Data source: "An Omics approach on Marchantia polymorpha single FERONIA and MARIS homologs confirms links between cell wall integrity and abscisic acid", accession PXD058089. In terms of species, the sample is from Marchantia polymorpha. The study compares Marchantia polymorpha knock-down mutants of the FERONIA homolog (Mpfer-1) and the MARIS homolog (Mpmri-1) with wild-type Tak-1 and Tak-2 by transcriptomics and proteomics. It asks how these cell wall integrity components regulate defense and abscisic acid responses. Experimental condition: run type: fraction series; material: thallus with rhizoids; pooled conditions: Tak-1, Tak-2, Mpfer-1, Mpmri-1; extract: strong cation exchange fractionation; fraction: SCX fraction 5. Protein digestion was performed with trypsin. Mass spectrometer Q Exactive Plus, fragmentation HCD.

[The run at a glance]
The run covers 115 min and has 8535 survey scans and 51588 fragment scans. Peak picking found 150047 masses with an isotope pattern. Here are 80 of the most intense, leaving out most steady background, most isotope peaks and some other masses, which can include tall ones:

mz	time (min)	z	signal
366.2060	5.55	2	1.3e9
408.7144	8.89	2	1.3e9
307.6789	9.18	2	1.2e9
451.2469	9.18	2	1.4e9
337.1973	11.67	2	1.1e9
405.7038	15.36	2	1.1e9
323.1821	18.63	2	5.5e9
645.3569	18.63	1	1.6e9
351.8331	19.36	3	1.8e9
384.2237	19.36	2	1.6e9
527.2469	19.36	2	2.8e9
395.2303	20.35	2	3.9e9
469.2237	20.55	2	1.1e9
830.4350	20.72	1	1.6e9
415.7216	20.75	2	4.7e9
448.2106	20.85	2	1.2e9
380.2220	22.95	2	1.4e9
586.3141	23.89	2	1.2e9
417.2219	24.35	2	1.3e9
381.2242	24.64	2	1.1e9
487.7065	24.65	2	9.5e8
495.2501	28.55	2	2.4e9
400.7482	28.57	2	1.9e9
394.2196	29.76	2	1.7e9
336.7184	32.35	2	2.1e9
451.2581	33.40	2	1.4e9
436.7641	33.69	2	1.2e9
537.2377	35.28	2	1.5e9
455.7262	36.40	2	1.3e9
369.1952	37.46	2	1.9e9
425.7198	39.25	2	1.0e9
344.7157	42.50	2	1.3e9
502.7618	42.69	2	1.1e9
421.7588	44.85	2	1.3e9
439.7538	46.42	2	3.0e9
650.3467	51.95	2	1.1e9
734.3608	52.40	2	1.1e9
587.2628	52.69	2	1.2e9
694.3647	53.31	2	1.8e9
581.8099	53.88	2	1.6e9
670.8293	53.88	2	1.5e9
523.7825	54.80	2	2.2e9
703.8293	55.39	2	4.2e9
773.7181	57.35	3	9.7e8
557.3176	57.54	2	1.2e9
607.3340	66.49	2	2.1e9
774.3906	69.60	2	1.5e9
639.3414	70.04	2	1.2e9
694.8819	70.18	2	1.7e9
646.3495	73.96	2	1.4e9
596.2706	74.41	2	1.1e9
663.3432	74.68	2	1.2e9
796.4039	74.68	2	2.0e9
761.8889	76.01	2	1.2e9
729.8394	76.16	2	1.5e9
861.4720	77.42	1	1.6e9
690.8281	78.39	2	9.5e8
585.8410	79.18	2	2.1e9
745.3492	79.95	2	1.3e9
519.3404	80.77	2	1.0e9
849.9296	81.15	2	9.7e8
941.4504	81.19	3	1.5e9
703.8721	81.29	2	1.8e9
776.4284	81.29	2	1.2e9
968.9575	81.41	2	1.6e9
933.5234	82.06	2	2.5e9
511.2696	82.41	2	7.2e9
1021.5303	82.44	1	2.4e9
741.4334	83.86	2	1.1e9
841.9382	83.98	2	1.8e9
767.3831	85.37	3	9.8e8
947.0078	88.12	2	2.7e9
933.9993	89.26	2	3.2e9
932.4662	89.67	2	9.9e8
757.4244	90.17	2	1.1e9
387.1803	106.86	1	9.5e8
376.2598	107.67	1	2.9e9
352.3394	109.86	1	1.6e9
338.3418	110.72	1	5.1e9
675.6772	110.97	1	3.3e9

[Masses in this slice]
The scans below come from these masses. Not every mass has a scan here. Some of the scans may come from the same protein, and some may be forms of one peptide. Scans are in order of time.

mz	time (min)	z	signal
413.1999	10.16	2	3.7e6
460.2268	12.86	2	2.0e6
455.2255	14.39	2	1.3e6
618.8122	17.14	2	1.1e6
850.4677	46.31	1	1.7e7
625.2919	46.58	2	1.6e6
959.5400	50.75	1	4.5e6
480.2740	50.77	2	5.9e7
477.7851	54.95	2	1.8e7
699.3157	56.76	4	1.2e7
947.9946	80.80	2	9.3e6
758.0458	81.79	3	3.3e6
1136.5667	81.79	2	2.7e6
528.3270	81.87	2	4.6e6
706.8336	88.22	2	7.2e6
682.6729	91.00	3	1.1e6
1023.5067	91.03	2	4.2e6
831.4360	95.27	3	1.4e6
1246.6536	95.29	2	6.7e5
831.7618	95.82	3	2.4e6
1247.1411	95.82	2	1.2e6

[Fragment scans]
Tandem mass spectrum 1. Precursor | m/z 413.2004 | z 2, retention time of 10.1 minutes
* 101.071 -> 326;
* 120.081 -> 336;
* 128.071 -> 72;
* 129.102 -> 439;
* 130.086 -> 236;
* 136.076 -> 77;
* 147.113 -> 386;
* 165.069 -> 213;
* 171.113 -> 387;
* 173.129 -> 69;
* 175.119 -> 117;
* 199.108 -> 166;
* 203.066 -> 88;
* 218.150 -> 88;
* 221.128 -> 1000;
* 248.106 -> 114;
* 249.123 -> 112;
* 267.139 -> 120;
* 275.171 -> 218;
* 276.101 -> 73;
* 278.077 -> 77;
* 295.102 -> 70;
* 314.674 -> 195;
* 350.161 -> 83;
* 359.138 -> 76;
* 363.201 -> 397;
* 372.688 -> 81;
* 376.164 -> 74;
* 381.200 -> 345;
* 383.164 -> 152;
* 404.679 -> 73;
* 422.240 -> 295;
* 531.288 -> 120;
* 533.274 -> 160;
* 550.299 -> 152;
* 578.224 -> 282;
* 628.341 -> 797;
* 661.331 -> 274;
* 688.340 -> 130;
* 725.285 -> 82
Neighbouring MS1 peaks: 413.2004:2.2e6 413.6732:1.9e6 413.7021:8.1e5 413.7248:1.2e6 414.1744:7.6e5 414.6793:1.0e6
First choice: M[Oxidation]QQFGAK (confidence 99%)
Protein: SM/Sec1-family protein (AXG93_4831s1540, A0A176WAF1)
Assignments: 129.102 is y1-18, 147.113 is y1, 381.200 is precursor-64^2+, 120.081 is immonium F, 101.071 is immonium Q, 422.240 is y4, 661.331 is y6-17, 130.086 is y1-17, 275.171 is y3, 533.274 is y5-17, 550.299 is y5, 267.139 is y5-17^2+, 248.106 is a2, 218.150 is y2, 376.164 is a3, 276.101 is b2

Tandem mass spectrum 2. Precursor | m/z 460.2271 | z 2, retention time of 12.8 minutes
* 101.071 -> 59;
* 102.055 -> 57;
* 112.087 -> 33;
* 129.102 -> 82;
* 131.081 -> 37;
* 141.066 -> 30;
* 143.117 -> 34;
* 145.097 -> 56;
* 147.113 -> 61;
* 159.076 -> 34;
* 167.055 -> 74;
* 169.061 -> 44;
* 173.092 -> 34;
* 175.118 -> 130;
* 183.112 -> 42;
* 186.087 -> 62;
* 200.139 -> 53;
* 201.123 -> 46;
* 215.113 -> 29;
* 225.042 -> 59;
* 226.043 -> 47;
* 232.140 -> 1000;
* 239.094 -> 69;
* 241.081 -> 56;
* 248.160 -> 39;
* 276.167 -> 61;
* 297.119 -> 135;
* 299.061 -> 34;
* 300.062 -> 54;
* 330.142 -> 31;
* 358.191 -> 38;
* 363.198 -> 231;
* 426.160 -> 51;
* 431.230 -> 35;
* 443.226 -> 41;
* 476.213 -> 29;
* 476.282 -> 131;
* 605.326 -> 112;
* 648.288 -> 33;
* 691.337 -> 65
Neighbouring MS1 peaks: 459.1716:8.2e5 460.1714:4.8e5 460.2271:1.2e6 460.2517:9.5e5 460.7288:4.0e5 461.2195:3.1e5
First choice: EGQELSTR (confidence 99%)
Protein: SM/Sec1-family protein (AXG93_4831s1540, A0A176WAF1)
Assignments: 363.198 is y3, 297.119 is b3-18, 476.282 is y4, 175.118 is y1, 605.326 is y5, 276.167 is y2, 101.071 is immonium Q, 102.055 is a1, 426.160 is b4-18, 169.061 is b2-18, 358.191 is y6-18^2+, 159.076 is a2, 112.087 is immonium R-17

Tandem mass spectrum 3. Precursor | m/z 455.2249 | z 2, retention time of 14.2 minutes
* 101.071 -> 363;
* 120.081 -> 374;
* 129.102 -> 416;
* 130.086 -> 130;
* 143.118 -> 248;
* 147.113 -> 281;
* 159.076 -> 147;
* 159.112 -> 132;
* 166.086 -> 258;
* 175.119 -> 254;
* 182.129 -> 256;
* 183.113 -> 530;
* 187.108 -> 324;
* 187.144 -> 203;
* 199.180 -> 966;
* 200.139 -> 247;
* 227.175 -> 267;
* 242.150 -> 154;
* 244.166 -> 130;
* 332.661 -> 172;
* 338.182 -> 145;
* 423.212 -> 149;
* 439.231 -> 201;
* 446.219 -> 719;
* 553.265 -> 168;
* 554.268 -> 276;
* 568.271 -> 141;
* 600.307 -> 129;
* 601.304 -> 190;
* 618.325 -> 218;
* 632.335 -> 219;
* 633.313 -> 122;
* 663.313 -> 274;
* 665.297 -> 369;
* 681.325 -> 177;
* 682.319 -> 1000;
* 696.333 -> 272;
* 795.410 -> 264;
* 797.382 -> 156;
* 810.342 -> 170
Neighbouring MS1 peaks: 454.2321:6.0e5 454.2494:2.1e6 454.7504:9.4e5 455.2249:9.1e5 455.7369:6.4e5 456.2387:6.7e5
First choice: QVNETYR (confidence 99%)
Protein: RNA uridylyltransferase (AXG93_1633s1070, A0A176VSR3)
Assignments: 682.319 is y5, 446.219 is precursor-18^2+, 101.071 is a1, 175.119 is y1, 200.139 is a2, 439.231 is y3, 338.182 is y2, 568.271 is y4

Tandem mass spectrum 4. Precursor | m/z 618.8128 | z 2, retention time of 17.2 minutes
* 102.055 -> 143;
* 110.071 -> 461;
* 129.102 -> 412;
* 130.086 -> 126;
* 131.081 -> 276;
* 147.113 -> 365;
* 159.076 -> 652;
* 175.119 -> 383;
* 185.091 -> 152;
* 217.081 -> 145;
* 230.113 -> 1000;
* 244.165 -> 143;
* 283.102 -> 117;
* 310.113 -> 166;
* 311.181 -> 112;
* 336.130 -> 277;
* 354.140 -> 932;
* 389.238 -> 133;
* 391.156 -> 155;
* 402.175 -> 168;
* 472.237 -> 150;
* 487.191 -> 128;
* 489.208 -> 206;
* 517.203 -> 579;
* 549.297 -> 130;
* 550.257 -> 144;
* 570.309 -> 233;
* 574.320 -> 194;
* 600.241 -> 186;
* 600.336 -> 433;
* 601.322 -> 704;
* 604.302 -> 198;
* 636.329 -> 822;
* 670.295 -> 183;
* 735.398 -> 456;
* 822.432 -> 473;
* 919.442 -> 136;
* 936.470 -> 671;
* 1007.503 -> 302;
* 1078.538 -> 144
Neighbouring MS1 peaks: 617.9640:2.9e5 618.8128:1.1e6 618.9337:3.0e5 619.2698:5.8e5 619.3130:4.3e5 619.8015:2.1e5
First choice: SAAANSVSTTTAR (confidence 99%)
Protein: SM/Sec1-family protein (AXG93_4831s1540, A0A176WAF1)
Assignments: 230.113 is b3, 636.329 is y6, 936.470 is y9, 159.076 is b2, 822.432 is y8, 735.398 is y7, 175.119 is y1, 1007.503 is y10, 131.081 is a2, 1078.538 is y11, 919.442 is y9-17, 549.297 is y5

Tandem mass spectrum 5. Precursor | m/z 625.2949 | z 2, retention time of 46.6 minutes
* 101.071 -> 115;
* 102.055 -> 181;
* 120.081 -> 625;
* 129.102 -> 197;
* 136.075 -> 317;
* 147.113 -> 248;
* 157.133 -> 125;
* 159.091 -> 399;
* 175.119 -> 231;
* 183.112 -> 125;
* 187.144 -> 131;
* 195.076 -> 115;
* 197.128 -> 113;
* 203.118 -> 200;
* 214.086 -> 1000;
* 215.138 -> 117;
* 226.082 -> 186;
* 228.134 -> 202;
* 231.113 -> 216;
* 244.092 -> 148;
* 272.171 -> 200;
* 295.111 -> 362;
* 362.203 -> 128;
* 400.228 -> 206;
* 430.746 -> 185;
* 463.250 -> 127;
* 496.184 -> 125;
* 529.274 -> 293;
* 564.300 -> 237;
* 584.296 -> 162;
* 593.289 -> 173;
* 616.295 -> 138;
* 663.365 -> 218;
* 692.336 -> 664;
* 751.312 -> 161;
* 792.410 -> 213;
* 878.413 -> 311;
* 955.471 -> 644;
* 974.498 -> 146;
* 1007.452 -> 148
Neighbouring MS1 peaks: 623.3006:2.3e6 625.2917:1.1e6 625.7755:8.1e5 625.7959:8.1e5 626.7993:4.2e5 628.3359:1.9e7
First choice: FM[Oxidation]YEVTTGTGK (confidence 99%)
Protein: SM/Sec1-family protein (AXG93_4831s1540, A0A176WAF1)
Assignments: 955.471 is y9, 120.081 is immonium F, 295.111 is b2, 136.075 is immonium Y, 147.113 is y1, 564.300 is y6, 663.365 is y7, 231.113 is b2-64, 792.410 is y8, 129.102 is y1-18, 102.055 is immonium E, 593.289 is precursor-64^2+, 362.203 is y4, 463.250 is y5
Another precursor seems to contribute: ENEWYEQPR [z=2] - 175.119 is y1, 244.092 is b2, 272.171 is y2, 400.228 is y3, 529.274 is y4, 692.336 is y5, 878.413 is y6, 1007.452 is y7

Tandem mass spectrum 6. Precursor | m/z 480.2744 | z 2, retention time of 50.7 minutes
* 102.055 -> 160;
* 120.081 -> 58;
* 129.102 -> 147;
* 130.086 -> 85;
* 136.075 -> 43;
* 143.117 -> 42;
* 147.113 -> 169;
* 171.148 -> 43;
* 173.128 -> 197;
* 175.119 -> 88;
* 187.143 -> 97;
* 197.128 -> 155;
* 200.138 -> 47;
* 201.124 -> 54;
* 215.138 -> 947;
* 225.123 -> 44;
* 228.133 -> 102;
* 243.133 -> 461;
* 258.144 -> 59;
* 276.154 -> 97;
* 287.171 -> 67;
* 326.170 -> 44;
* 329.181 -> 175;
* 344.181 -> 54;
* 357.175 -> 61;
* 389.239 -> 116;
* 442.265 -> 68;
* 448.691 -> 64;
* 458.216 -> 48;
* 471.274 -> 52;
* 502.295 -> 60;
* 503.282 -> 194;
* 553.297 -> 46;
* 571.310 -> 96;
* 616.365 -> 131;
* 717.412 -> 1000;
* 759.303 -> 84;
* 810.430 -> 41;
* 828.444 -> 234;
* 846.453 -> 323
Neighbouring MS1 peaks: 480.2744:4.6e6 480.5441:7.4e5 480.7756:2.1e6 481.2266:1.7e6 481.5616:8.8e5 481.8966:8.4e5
First choice: LETLNLEK (confidence 99%)
Protein: Uncharacterized protein (AXG93_1864s1120, A0A176WR33)
Assignments: 717.412 is y6, 215.138 is a2, 243.133 is b2, 846.453 is y7, 828.444 is y7-18, 503.282 is y4, 329.181 is TLN internal, 147.113 is y1, 102.055 is immonium E, 129.102 is y1-18, 616.365 is y5, 389.239 is y3, 228.133 is LN internal, 276.154 is y2, 571.310 is b5, 130.086 is y1-17, 442.265 is TLNL internal, 357.175 is NLE internal, 258.144 is y2-18, 344.181 is b3, 200.138 is LN-28 internal, 553.297 is b5-18, 326.170 is b3-18, 225.123 is b2-18

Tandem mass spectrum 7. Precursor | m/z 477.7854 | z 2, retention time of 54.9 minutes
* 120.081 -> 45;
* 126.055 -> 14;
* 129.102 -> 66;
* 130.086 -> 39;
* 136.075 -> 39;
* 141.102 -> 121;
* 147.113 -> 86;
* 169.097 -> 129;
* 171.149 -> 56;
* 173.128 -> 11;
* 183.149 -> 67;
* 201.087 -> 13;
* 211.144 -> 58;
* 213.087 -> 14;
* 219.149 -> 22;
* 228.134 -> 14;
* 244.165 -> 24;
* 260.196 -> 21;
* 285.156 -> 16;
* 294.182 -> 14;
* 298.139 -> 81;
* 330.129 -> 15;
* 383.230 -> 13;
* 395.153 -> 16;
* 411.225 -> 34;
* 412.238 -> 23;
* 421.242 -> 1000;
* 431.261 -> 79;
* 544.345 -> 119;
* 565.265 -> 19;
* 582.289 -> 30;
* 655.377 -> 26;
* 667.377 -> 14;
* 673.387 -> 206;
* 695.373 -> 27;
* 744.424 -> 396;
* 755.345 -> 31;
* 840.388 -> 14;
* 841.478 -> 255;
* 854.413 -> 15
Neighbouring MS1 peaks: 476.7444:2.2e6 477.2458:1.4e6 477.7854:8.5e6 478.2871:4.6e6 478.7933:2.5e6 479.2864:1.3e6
First choice: IPAELGNLK (confidence 99%)
Protein: Uncharacterized protein (AXG93_1864s1120, A0A176WR33)
Assignments: 421.242 is y8^2+, 744.424 is y7, 841.478 is y8, 673.387 is y6, 169.097 is PA internal, 141.102 is PA-28 internal, 544.345 is y5, 147.113 is y1, 298.139 is PAE internal, 431.261 is y4, 183.149 is a2, 129.102 is y1-18, 211.144 is b2, 130.086 is y1-17, 411.225 is b4, 582.289 is PAELGN internal, 695.373 is b7, 655.377 is y6-18, 412.238 is y8-18^2+, 260.196 is y2, 285.156 is LGN internal, 667.377 is a7, 228.134 is NL internal, 383.230 is a4, 201.087 is AE internal

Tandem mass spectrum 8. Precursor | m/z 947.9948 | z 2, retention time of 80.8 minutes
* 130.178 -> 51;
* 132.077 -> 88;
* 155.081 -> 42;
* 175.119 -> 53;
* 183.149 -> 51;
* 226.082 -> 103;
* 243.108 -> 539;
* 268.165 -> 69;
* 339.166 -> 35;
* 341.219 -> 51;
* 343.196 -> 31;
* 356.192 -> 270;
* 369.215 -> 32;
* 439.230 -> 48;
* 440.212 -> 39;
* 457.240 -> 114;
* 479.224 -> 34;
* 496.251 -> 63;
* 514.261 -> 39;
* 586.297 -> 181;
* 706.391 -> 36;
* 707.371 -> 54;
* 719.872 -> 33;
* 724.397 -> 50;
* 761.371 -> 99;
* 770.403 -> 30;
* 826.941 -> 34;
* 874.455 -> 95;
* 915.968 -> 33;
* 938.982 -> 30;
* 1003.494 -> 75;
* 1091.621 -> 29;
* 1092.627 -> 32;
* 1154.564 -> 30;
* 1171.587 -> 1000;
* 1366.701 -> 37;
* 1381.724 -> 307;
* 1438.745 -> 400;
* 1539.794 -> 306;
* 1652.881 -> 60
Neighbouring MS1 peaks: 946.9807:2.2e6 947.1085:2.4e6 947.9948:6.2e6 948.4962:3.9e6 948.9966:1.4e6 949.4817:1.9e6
First choice: NQLTGPIPAELGNC[Carbamidomethyl]AALR (confidence 99%)
Protein: Uncharacterized protein (AXG93_1864s1120, A0A176WR33)
Assignments: 1171.587 is y11, 243.108 is b2, 1438.745 is y14, 1381.724 is y13, 1539.794 is y15, 356.192 is b3, 586.297 is y11^2+, 457.240 is b4, 226.082 is b2-17, 761.371 is y7, 874.455 is y8, 1003.494 is y9, 268.165 is GPI internal, 496.251 is b5-18, 1652.881 is y16, 707.371 is b7-17, 175.119 is y1, 724.397 is b7, 439.230 is b4-18, 155.081 is GP internal, 514.261 is b5, 440.212 is b4-17, 706.391 is b7-18, 339.166 is b3-17, 826.941 is y16^2+, 719.872 is y14^2+, 369.215 is LTGP internal, 343.196 is QLT internal, 770.403 is y15^2+, 938.982 is precursor-18^2+, 1154.564 is y11-17

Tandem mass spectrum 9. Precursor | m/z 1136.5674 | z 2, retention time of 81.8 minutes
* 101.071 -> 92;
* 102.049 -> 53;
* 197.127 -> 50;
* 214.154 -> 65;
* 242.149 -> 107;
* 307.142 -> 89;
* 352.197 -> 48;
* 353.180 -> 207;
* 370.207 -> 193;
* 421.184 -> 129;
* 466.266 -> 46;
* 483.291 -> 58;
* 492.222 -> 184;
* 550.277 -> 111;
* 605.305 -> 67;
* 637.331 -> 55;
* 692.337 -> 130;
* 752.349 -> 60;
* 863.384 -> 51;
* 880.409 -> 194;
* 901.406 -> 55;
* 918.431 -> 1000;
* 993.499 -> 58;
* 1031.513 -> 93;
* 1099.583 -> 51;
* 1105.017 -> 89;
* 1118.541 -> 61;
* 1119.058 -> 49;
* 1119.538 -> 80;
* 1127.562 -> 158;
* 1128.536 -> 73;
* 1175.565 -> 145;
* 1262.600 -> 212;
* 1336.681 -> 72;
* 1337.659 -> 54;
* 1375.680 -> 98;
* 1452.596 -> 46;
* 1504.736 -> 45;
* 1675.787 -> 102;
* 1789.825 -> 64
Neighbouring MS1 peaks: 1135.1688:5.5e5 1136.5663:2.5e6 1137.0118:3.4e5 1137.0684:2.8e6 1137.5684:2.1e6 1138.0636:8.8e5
First choice: QLQLNGNELSGSIPESLANC[Carbamidomethyl]K (confidence 99%)
Protein: Uncharacterized protein (AXG93_1864s1120, A0A176WR33)
Assignments: 918.431 is y8, 1262.600 is y12, 353.180 is b3-17, 880.409 is b8-17, 370.207 is b3, 492.222 is y4, 1127.562 is precursor-18^2+, 1175.565 is y11, 692.337 is y6, 421.184 is y3, 242.149 is b2, 1675.787 is y16, 1375.680 is y13, 1031.513 is y9, 101.071 is a1, 307.142 is y2, 1119.538 is y10 13C, 1336.681 is b13-18, 605.305 is y5, 214.154 is a2, 1789.825 is y17, 1118.541 is y10, 483.291 is b4, 993.499 is b9-17, 901.406 is y8-17, 637.331 is b6-17, 1337.659 is b13-17, 352.197 is b3-18, 466.266 is b4-17, 1504.736 is y14

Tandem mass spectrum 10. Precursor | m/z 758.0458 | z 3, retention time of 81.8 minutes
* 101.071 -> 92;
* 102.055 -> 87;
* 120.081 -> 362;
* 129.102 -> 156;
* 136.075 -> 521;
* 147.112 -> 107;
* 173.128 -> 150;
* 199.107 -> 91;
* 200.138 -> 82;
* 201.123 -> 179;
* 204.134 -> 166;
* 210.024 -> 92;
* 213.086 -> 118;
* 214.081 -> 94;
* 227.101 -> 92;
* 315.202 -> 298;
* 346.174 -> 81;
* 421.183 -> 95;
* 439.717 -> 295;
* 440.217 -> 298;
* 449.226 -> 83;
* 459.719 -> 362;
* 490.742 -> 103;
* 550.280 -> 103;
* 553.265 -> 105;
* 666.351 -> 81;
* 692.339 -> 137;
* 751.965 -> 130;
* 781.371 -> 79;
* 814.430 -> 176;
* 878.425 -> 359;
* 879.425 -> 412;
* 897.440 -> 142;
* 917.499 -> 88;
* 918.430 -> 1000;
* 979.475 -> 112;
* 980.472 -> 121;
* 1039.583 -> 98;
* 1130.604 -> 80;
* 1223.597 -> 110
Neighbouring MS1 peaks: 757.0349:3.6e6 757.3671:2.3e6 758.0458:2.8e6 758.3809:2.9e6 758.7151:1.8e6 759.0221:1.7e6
Same neutral mass as scan 9, at another charge and at about the same time. Recurring here: that scan's y3, y6 and y8.
First choice: QLQLNGNELSGSIPESLANC[Carbamidomethyl]K (confidence 90%)
Protein: Uncharacterized protein (AXG93_1864s1120, A0A176WR33)
Assignments: 918.430 is y8, 879.425 is b8-18, 459.719 is y8^2+, 129.102 is y1-18, 897.440 is b8, 692.339 is y6, 1223.597 is b12-18, 147.112 is y1, 421.183 is y3, 101.071 is a1, 102.055 is immonium E

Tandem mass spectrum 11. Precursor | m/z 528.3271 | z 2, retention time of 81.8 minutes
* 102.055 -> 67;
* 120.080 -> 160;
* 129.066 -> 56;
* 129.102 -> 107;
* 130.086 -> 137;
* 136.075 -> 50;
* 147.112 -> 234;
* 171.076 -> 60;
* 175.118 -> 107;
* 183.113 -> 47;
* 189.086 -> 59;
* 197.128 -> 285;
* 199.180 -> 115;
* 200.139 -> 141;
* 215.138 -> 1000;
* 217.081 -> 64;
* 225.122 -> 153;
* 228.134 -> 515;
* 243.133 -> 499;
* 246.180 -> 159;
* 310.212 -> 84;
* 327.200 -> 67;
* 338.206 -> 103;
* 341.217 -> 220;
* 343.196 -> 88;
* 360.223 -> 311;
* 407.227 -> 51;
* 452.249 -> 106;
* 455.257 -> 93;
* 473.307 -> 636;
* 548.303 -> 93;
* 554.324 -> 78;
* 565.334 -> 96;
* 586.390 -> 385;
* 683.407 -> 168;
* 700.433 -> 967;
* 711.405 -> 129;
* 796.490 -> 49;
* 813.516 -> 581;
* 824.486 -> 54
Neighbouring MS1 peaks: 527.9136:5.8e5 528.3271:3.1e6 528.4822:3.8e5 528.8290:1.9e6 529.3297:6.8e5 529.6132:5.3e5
First choice: ELINILNVK (confidence 99%)
Protein: SM/Sec1-family protein (AXG93_4831s1540, A0A176WAF1)
Assignments: 215.138 is a2, 700.433 is y6, 473.307 is y4, 813.516 is y7, 228.134 is IN internal, 243.133 is b2, 586.390 is y5, 360.223 is y3, 147.112 is y1, 341.217 is LIN internal, 683.407 is y6-17, 246.180 is y2, 225.122 is b2-18, 200.139 is IN-28 internal, 130.086 is y1-17, 129.102 is y1-18, 452.249 is b4-18, 338.206 is b3-18, 565.334 is b5-18, 455.257 is NILN internal, 343.196 is y3-17, 102.055 is a1, 327.200 is LNV internal, 796.490 is y7-17

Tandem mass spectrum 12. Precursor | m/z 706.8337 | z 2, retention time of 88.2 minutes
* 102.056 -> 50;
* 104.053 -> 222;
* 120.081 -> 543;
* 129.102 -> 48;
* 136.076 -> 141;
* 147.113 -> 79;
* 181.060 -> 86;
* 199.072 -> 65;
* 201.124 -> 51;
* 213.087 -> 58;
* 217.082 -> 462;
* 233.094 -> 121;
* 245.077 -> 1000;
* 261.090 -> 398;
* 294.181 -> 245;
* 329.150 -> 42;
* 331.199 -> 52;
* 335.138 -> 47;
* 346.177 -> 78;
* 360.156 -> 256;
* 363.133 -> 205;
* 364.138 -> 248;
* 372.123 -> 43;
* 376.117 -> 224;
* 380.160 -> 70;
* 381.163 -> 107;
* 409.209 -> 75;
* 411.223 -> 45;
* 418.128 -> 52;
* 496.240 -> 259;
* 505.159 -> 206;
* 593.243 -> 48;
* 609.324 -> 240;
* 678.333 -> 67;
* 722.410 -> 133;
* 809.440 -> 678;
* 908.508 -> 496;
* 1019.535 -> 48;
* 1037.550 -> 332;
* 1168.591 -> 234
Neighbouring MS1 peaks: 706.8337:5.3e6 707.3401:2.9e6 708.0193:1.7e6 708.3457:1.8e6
First choice: DEMEVSILSDFK (confidence 99%)
Protein: Uncharacterized protein (AXG93_1864s1120, A0A176WR33)
Assignments: 245.077 is b2, 809.440 is y7, 120.081 is immonium F, 908.508 is y8, 217.082 is a2, 261.090 is EM internal, 1037.550 is y9, 496.240 is y4, 360.156 is MEV internal, 294.181 is y2, 609.324 is y5, 1168.591 is y10, 376.117 is b3, 104.053 is immonium M, 505.159 is b4, 722.410 is y6, 233.094 is EM-28 internal, 147.113 is y1, 409.209 is y3, 201.124 is SI internal, 102.056 is immonium E, 1019.535 is y9-18, 129.102 is y1-18

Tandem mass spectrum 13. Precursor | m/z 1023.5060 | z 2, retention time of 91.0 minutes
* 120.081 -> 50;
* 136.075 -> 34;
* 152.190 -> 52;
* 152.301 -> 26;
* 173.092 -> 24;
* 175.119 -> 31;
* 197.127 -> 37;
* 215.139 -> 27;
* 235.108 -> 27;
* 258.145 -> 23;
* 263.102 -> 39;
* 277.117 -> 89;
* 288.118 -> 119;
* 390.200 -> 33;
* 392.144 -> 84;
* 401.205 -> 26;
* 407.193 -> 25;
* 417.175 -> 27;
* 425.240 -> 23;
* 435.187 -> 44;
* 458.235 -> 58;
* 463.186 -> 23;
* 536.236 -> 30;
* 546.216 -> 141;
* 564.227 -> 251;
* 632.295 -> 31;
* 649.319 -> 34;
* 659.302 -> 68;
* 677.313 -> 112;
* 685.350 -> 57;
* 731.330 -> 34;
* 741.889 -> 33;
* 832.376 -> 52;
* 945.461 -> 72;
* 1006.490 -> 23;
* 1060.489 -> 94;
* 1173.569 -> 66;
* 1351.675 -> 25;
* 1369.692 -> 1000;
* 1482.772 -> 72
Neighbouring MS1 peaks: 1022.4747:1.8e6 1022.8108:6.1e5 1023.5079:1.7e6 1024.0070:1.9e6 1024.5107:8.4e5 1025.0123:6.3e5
First choice: TADFEIPVIDLTGSEGPER (confidence 99%)
Protein: Fe2OG dioxygenase domain-containing protein (AXG93_4202s1100, A0A176WFT1)
Assignments: 1369.692 is y13, 564.227 is b5, 546.216 is b5-18, 288.118 is b3, 677.313 is b6, 1060.489 is y10, 277.117 is FE internal, 392.144 is DFE internal, 945.461 is y9, 1482.772 is y14, 659.302 is b6-18, 1173.569 is y11, 458.235 is y4, 685.350 is y13^2+, 832.376 is y8, 120.081 is immonium F, 435.187 is b4, 263.102 is DF internal, 197.127 is PV internal, 731.330 is y7, 649.319 is a6, 390.200 is FEI internal, 741.889 is y14^2+, 175.119 is y1, 536.236 is a5, 215.139 is LT internal, 235.108 is DF-28 internal, 417.175 is b4-18, 407.193 is a4, 1351.675 is y13-18, 173.092 is b2, 425.240 is PVID internal

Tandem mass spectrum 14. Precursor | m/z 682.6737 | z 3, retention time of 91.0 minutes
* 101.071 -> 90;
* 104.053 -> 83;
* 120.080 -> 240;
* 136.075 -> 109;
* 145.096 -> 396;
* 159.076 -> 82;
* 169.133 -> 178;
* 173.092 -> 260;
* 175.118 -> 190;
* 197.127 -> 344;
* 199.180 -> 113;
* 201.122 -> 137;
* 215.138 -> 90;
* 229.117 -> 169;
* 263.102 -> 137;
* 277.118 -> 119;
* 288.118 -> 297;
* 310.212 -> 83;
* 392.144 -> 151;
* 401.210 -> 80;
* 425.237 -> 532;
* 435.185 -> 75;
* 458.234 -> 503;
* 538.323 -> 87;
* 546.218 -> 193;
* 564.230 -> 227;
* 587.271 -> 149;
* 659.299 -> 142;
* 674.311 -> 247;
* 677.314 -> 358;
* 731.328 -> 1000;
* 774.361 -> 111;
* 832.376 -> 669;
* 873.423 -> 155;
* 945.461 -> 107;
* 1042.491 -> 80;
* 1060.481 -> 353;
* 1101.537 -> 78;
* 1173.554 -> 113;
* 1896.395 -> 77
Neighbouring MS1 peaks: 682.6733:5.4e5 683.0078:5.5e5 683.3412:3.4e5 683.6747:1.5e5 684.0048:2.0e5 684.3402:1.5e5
The same neutral mass as scan 13, in a different charge state and at about the same time. The peaks in common include scan 13's b6, y1, y4, y7, y8, y9, y10 and y11.
First choice: TADFEIPVIDLTGSEGPER (confidence 99%)
Protein: Fe2OG dioxygenase domain-containing protein (AXG93_4202s1100, A0A176WFT1)
Assignments: 731.328 is y7, 832.376 is y8, 425.237 is PVID internal, 458.234 is y4, 145.096 is a2, 677.314 is b6, 1060.481 is y10, 197.127 is PV internal, 288.118 is b3, 173.092 is b2, 674.311 is y6, 120.080 is immonium F, 564.230 is b5, 546.218 is b5-18, 175.118 is y1, 169.133 is PV-28 internal, 229.117 is ID internal, 873.423 is b8, 392.144 is DFE internal, 587.271 is y5, 659.299 is b6-18, 201.122 is ID-28 internal, 263.102 is DF internal, 277.118 is FE internal, 1173.554 is y11, 774.361 is b7, 945.461 is y9, 215.138 is LT internal, 538.323 is PVIDL internal, 310.212 is IPV internal, 159.076 is TG internal, 401.210 is y3, 1042.491 is y10-18, 1101.537 is b10, 435.185 is b4

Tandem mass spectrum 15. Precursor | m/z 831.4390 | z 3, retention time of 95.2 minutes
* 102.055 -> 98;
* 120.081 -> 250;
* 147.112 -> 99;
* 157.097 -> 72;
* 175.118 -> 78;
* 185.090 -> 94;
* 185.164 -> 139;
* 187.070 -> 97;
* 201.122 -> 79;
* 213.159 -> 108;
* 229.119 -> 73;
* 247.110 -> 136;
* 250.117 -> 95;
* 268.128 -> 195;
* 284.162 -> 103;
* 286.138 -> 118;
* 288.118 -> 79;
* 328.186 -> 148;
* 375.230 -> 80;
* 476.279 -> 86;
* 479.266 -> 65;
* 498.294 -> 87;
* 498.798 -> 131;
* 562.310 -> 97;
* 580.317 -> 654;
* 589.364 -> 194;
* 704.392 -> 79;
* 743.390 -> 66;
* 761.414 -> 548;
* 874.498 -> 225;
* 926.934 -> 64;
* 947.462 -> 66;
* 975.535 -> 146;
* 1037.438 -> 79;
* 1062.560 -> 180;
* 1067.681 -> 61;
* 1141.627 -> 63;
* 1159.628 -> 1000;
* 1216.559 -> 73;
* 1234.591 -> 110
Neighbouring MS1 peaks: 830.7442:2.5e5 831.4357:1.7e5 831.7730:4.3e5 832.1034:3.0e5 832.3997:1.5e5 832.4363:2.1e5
First choice: VLDLSTNGFTGEVPSTLGDLTSLR (confidence 90%)
Protein: Uncharacterized protein (AXG93_1864s1120, A0A176WR33)
Assignments: 1159.628 is y11, 580.317 is y11^2+, 761.414 is y7, 120.081 is immonium F, 874.498 is y8, 268.128 is GEV-18 internal, 589.364 is y5, 328.186 is b3, 975.535 is y9, 185.164 is a2, 286.138 is GEV internal, 1234.591 is b12, 213.159 is b2, 284.162 is VPS internal, 102.055 is immonium E, 187.070 is GE internal, 185.090 is PS internal, 476.279 is y4, 375.230 is y3, 704.392 is y6, 288.118 is TGE internal, 201.122 is LS internal, 175.118 is y1, 229.119 is LD internal, 157.097 is PS-28 internal, 743.390 is b7, 479.266 is y9-18^2+, 1141.627 is y11-18

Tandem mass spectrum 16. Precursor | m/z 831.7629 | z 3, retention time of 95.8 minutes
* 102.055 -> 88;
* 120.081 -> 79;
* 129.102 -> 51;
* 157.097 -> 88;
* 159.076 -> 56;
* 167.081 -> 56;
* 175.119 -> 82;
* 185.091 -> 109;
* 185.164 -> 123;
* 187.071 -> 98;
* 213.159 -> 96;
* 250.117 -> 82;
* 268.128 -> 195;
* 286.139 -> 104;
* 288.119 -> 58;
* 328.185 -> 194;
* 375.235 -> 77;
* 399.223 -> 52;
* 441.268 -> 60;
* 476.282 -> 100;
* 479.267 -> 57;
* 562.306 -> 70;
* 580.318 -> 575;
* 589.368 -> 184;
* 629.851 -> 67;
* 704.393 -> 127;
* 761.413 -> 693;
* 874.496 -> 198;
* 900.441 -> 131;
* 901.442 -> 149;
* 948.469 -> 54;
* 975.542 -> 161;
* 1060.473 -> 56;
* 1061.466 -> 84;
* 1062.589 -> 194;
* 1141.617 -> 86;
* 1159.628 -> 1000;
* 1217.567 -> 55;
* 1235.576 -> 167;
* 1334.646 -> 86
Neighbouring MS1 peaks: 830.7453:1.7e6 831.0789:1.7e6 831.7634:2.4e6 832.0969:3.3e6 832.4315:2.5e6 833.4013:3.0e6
Against scan 15, this peptide measures about 0.97 Da heavier. Recurring here: scan 15's y4, y5, y6, y7, y8, y9, y11 and y11^2+. Shifted by that mass: that scan's b12 to 1235.576.
First choice: VLDLSTN[Deamidated]GFTGEVPSTLGDLTSLR (confidence 90%)
Protein: Uncharacterized protein (AXG93_1864s1120, A0A176WR33)
Assignments: 1159.628 is y11, 761.413 is y7, 580.318 is y11^2+, 874.496 is y8, 268.128 is GEV-18 internal, 328.185 is b3, 589.368 is y5, 1235.576 is b12, 975.542 is y9, 704.393 is y6, 185.164 is a2, 185.091 is PS internal, 286.139 is GEV internal, 476.282 is y4, 187.071 is GE internal, 213.159 is b2, 102.055 is immonium E, 157.097 is PS-28 internal, 1141.617 is y11-18, 1334.646 is b13, 175.119 is y1, 120.081 is immonium F, 375.235 is y3, 629.851 is y12^2+, 441.268 is b4, 288.119 is TGE internal, 479.267 is y9-18^2+, 167.081 is PS-18 internal, 159.076 is TG internal, 1217.567 is b12-18, 948.469 is b9, 399.223 is PSTL internal

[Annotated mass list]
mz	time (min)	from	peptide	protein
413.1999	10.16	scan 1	M[Oxidation]QQFGAK	SM/Sec1-family protein (A0A176WAF1)
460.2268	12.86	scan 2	EGQELSTR	SM/Sec1-family protein (A0A176WAF1)
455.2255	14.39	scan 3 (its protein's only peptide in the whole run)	QVNETYR	RNA uridylyltransferase (A0A176VSR3) (rests on one peptide)
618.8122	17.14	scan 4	SAAANSVSTTTAR	SM/Sec1-family protein (A0A176WAF1)
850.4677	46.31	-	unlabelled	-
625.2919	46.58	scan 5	FM[Oxidation]YEVTTGTGK	SM/Sec1-family protein (A0A176WAF1)
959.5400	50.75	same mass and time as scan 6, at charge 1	LETLNLEK	Uncharacterized protein (A0A176WR33)
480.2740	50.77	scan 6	LETLNLEK	Uncharacterized protein (A0A176WR33)
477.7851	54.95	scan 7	IPAELGNLK	Uncharacterized protein (A0A176WR33)
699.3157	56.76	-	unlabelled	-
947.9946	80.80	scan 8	NQLTGPIPAELGNC[Carbamidomethyl]AALR	Uncharacterized protein (A0A176WR33)
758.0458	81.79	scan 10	QLQLNGNELSGSIPESLANC[Carbamidomethyl]K	Uncharacterized protein (A0A176WR33)
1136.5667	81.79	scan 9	QLQLNGNELSGSIPESLANC[Carbamidomethyl]K	Uncharacterized protein (A0A176WR33)
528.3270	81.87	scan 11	ELINILNVK	SM/Sec1-family protein (A0A176WAF1)
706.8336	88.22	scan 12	DEMEVSILSDFK	Uncharacterized protein (A0A176WR33)
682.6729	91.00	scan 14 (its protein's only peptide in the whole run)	TADFEIPVIDLTGSEGPER	Fe2OG dioxygenase domain-containing protein (A0A176WFT1) (rests on one peptide)
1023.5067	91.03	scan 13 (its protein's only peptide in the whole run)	TADFEIPVIDLTGSEGPER	Fe2OG dioxygenase domain-containing protein (A0A176WFT1) (rests on one peptide)
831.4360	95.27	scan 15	VLDLSTNGFTGEVPSTLGDLTSLR	Uncharacterized protein (A0A176WR33)
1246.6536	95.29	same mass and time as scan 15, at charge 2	VLDLSTNGFTGEVPSTLGDLTSLR	Uncharacterized protein (A0A176WR33)
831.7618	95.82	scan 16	VLDLSTN[Deamidated]GFTGEVPSTLGDLTSLR	Uncharacterized protein (A0A176WR33)
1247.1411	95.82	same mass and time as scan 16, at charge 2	VLDLSTN[Deamidated]GFTGEVPSTLGDLTSLR	Uncharacterized protein (A0A176WR33)

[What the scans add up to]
- Scans 1, 2, 4, 5 and 11: 5 peptides of SM/Sec1-family protein (AXG93_4831s1540, A0A176WAF1). These scans cover residues 210-222, 289-299, 333-339, 351-358 and 415-423 of its 663 residues.
- Scans 6, 7, 8, 9, 10, 12, 15 and 16: 6 peptides of Uncharacterized protein (AXG93_1864s1120, A0A176WR33). These scans cover residues 27-38, 169-192, 503-528, 577-597 and 733-741 of its 892 residues.